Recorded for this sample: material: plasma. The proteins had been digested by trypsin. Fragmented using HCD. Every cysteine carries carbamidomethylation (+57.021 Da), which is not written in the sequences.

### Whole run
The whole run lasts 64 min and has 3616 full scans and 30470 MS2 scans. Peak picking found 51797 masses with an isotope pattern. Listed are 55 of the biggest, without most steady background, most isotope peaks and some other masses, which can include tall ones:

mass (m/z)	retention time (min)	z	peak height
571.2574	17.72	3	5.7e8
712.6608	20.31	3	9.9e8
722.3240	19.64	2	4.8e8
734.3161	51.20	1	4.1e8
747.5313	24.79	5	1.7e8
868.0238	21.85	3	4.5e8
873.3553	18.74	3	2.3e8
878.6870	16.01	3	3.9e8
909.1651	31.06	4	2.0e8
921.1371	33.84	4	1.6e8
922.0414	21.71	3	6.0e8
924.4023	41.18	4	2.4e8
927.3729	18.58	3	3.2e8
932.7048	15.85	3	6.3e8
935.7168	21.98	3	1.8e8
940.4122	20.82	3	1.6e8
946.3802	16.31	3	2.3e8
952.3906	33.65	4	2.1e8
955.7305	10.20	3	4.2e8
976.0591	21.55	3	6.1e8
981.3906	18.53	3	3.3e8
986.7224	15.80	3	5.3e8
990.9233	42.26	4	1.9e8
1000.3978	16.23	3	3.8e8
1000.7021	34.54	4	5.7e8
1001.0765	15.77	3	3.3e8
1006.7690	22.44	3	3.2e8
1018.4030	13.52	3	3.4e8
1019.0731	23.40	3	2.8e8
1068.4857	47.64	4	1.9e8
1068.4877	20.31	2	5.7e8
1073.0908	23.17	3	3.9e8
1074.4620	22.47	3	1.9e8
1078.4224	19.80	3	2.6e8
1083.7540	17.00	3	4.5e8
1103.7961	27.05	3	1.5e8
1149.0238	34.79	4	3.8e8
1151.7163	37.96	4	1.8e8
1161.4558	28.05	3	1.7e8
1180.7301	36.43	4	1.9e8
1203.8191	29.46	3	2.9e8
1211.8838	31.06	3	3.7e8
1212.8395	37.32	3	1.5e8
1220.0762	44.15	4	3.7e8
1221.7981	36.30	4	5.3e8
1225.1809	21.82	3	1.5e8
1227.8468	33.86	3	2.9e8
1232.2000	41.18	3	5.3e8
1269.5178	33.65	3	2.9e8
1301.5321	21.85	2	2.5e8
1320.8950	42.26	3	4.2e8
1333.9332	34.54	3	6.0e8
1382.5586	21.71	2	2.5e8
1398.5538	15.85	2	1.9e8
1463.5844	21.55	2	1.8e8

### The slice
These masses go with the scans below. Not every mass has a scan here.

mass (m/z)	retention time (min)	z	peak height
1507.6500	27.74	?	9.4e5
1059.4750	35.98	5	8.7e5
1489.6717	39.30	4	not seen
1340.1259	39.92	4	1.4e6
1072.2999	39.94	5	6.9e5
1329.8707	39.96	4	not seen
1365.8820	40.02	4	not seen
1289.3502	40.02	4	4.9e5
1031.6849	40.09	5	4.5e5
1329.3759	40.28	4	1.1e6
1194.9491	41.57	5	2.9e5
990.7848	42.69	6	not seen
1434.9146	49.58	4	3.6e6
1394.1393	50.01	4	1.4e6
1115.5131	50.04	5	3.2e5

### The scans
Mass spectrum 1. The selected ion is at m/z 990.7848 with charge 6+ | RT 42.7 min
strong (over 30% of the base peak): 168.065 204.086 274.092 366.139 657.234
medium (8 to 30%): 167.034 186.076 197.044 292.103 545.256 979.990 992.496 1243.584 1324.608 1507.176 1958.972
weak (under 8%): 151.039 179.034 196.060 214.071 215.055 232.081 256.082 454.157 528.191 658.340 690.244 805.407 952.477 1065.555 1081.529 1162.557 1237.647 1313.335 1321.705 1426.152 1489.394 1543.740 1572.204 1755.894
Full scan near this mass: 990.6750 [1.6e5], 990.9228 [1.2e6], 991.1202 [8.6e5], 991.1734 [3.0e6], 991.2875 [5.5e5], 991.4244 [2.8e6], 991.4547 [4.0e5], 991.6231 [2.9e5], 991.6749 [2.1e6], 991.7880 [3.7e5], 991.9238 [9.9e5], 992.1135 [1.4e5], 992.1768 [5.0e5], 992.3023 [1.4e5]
Peptide: no peptide assigned

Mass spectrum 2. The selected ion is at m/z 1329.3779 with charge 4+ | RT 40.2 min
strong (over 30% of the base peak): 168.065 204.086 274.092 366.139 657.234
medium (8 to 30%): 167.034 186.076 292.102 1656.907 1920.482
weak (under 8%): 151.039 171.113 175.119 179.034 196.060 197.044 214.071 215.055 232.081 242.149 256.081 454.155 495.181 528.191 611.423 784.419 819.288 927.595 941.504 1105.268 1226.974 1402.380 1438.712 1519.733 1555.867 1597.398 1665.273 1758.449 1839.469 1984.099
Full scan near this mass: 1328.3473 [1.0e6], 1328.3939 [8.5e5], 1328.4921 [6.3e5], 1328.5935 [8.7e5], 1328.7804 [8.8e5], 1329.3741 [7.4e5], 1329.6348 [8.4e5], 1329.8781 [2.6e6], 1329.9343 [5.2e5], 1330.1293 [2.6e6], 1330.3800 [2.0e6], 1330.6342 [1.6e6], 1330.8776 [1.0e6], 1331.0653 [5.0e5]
Peptide: unknown

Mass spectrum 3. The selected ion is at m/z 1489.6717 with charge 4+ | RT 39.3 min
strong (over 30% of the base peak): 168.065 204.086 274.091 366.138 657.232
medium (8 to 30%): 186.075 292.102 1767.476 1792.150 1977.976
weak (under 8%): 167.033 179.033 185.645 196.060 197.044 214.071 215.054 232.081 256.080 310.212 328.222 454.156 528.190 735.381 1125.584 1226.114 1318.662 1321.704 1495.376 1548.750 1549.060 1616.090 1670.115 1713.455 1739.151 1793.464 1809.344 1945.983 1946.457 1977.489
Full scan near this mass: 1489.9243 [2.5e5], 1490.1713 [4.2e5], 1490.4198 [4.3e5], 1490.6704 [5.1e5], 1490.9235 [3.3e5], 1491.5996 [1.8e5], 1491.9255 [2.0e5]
Peptide: no peptide assigned

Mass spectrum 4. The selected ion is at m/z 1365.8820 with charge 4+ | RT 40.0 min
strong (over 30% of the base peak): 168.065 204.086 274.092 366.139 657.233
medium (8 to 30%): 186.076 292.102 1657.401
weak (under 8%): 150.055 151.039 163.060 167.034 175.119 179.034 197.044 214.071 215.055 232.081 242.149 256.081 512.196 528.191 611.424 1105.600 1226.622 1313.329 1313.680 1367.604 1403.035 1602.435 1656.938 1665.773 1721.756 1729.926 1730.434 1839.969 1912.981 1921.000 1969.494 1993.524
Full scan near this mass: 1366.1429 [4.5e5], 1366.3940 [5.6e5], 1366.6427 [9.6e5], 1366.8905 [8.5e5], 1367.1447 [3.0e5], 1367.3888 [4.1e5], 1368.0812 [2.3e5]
Peptide: unassigned

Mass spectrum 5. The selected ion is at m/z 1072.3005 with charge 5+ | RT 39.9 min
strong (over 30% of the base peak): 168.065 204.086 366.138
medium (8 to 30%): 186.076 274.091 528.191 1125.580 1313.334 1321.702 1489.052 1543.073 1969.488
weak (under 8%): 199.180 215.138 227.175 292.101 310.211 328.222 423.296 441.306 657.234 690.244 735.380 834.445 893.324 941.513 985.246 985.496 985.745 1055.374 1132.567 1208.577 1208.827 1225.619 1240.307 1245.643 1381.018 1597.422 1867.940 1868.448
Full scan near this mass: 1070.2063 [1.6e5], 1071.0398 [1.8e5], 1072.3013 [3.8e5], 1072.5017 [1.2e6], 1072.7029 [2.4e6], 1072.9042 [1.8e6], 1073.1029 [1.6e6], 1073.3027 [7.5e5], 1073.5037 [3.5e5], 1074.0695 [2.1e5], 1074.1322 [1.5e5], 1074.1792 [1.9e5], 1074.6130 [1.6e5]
Peptide: IITILEEEMNVSVCGLYTYGKPVPGHVTVSICR plus an N-glycan near 1623 Da; its composition is open
Reliability: highly likely
Identified fragments: 735.380 is y6, 834.445 is y7, 1125.580 is y10, 1321.702 is y12, 1132.567 is y20^2, 1225.619 is y22^2, 227.175 is b2, 328.222 is b3, 441.306 is b4, 941.513 is b8, 310.211 is b3-H2O, 423.296 is b4-H2O, 199.180 is a2, 168.065 is ox HexNAc-2H2O, 186.076 is ox HexNAc-H2O, 204.086 is ox HexNAc, 366.138 is ox HexHexNAc, 528.191 is ox Hex2HexNAc, 985.246 is Y1^4, 1245.643 is Y0^3, 1313.334 is Y1^3, 1381.018 is Y2^3, 1489.052 is Y4^3, 1543.073 is Y5^3, 1867.940 is Y0^2, 1969.488 is Y1^2, 215.138 is int IT, 985.496 is Y1^4+i, 985.745 is Y1^4+2i, 1868.448 is Y0^2+i

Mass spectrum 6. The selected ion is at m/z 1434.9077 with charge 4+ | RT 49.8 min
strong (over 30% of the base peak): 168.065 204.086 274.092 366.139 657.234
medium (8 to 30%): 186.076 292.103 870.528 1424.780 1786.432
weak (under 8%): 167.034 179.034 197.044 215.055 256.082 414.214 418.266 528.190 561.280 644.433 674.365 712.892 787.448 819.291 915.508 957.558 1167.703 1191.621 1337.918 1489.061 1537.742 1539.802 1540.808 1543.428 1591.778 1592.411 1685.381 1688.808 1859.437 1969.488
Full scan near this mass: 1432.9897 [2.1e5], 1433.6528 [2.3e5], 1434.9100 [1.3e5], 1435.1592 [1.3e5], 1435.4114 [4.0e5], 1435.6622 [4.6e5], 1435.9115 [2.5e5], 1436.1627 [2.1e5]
Peptide: LYHFLLGAWSLNATELDPCPLSPELLGLTK, glycosylated (about 2368 Da of glycan, composition uncertain)
Reliability: highly likely
Identified fragments: 418.266 is y4, 644.433 is y6, 870.528 is y8, 957.558 is y9, 1167.703 is y11, 1424.780 is y13, 712.892 is y13^2, 1539.802 is y14, 414.214 is b3, 561.280 is b4, 674.365 is b5, 787.448 is b6, 915.508 is b8, 168.065 is ox HexNAc-2H2O, 186.076 is ox HexNAc-H2O, 204.086 is ox HexNAc, 274.092 is ox NeuAc-H2O, 292.103 is ox NeuAc, 366.139 is ox HexHexNAc, 528.190 is ox Hex2HexNAc, 657.234 is ox HexHexNAcNeuAc, 1786.432 is Y1^2, 1859.437 is Y1+Fuc^2, 1540.808 is y14+i

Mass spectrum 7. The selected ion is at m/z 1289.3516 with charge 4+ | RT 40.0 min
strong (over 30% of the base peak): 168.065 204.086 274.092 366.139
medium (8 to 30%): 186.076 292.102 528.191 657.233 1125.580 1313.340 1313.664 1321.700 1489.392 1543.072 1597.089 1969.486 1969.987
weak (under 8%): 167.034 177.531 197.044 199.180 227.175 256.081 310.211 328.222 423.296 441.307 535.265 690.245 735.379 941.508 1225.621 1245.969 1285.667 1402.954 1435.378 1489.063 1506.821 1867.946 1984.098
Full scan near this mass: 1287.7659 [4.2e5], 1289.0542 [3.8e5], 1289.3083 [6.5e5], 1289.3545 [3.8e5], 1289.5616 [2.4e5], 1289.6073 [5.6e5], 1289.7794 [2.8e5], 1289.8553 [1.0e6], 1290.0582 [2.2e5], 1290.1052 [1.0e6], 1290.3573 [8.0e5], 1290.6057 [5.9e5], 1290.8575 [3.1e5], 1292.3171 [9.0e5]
Peptide: IITILEEEMNVSVCGLYTYGKPVPGHVTVSICR carrying about 1419 Da of N-glycan of unsettled composition
Reliability: highly likely
Identified fragments: 535.265 is y4, 735.379 is y6, 1125.580 is y10, 1321.700 is y12, 1506.821 is y14, 1225.621 is y22^2, 227.175 is b2, 328.222 is b3, 441.307 is b4, 941.508 is b8, 1285.667 is b11, 310.211 is b3-H2O, 423.296 is b4-H2O, 199.180 is a2, 168.065 is ox HexNAc-2H2O, 186.076 is ox HexNAc-H2O, 204.086 is ox HexNAc, 366.139 is ox HexHexNAc, 528.191 is ox Hex2HexNAc, 1489.063 is Y4^3, 1543.072 is Y5^3, 1867.946 is Y0^2, 1969.486 is Y1^2, 1489.392 is Y4^3+i, 1969.987 is Y1^2+i

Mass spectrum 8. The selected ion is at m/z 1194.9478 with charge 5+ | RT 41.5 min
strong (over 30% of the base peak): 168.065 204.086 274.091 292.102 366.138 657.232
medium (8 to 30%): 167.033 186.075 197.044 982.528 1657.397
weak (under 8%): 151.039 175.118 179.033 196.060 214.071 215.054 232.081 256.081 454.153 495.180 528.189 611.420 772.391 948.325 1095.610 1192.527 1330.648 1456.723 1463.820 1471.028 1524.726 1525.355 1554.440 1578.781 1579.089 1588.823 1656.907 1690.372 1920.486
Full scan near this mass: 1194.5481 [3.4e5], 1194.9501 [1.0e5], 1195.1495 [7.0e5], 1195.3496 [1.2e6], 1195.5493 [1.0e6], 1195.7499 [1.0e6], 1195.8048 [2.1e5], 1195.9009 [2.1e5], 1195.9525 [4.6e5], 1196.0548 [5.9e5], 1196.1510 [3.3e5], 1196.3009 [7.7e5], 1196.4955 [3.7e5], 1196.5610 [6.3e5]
Peptide: not identified

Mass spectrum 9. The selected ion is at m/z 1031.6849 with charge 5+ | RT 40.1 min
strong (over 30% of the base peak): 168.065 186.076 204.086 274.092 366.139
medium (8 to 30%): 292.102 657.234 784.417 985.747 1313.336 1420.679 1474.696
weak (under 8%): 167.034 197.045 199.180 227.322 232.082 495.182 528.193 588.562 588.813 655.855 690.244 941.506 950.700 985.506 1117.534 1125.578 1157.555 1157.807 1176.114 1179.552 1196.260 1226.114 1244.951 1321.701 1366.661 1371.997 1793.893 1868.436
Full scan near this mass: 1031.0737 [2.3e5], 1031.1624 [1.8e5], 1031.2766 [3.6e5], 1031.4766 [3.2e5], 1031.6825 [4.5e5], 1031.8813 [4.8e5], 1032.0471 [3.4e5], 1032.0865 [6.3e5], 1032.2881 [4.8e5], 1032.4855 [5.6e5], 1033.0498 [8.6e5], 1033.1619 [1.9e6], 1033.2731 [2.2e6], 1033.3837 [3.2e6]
Peptide: no reliable match

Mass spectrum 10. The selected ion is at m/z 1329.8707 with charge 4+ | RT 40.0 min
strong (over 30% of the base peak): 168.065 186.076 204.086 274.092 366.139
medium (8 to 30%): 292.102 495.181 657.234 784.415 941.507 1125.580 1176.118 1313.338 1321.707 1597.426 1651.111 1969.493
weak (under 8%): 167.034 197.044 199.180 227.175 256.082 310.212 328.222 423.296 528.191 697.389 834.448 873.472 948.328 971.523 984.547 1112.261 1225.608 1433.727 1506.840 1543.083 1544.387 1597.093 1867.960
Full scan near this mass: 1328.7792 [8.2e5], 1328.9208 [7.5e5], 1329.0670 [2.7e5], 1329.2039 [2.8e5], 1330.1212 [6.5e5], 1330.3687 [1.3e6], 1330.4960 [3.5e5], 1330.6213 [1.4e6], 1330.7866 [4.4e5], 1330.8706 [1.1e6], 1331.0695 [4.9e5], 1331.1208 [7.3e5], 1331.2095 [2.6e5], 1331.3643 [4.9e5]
Peptide: IITILEEEMNVSVCGLYTYGKPVPGHVTVSICR, glycosylated (about 1582 Da of glycan, composition uncertain)
Reliability: highly likely
Identified fragments: 834.448 is y7, 971.523 is y8, 1125.580 is y10, 1321.707 is y12, 1506.840 is y14, 1225.608 is y22^2, 227.175 is b2, 328.222 is b3, 941.507 is b8, 310.212 is b3-H2O, 423.296 is b4-H2O, 199.180 is a2, 168.065 is ox HexNAc-2H2O, 186.076 is ox HexNAc-H2O, 204.086 is ox HexNAc, 366.139 is ox HexHexNAc, 528.191 is ox Hex2HexNAc, 1313.338 is Y1^3, 1543.083 is Y5^3, 1867.960 is Y0^2, 1969.493 is Y1^2

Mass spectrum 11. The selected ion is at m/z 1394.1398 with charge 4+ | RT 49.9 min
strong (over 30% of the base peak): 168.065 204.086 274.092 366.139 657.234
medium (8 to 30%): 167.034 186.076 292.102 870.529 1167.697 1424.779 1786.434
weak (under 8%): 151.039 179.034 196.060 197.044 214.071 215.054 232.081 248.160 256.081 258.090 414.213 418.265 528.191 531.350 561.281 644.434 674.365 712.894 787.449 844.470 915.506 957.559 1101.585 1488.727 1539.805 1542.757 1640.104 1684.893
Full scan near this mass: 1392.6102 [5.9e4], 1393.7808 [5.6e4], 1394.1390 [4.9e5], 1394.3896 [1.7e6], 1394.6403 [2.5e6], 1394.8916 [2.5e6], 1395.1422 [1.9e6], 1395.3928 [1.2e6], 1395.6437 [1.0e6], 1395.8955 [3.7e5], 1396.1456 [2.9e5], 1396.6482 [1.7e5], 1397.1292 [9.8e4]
Peptide: LYHFLLGAWSLN(HexNAc4Hex5NeuAc2)ATELDPCPLSPELLGLTK
Reliability: highly likely
Identified fragments: 248.160 is y2, 418.265 is y4, 531.350 is y5, 644.434 is y6, 870.529 is y8, 957.559 is y9, 1167.697 is y11, 1424.779 is y13, 712.894 is y13^2, 1539.805 is y14, 414.213 is b3, 561.281 is b4, 674.365 is b5, 787.449 is b6, 844.470 is b7, 915.506 is b8, 1101.585 is b9, 168.065 is ox HexNAc-2H2O, 186.076 is ox HexNAc-H2O, 204.086 is ox HexNAc, 274.092 is ox NeuAc-H2O, 292.102 is ox NeuAc, 366.139 is ox HexHexNAc, 528.191 is ox Hex2HexNAc, 657.234 is ox HexHexNAcNeuAc, 1684.893 is Y0^2, 1786.434 is Y1^2, 258.090 is int PC

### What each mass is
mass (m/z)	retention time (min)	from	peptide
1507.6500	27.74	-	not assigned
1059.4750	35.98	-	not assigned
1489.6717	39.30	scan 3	not assigned
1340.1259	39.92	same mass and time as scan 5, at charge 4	IITILEEEMNVSVCGLYTYGKPVPGHVTVSICR with an N-glycan of about 1623 Da, composition not settled
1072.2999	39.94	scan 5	IITILEEEMNVSVCGLYTYGKPVPGHVTVSICR, glycosylated (about 1623 Da of glycan, composition uncertain)
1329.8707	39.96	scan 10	IITILEEEMNVSVCGLYTYGKPVPGHVTVSICR plus an N-glycan near 1582 Da; its composition is open
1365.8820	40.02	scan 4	not assigned
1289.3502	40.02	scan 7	IITILEEEMNVSVCGLYTYGKPVPGHVTVSICR with an N-glycan of about 1419 Da, composition not settled
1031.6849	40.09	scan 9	not assigned
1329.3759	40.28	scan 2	not assigned
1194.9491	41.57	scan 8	not assigned
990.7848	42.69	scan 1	not assigned
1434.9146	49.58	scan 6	LYHFLLGAWSLNATELDPCPLSPELLGLTK plus an N-glycan near 2368 Da; its composition is open
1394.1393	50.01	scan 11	LYHFLLGAWSLN(HexNAc4Hex5NeuAc2)ATELDPCPLSPELLGLTK
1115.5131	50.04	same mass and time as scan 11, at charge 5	LYHFLLGAWSLN(HexNAc4Hex5NeuAc2)ATELDPCPLSPELLGLTK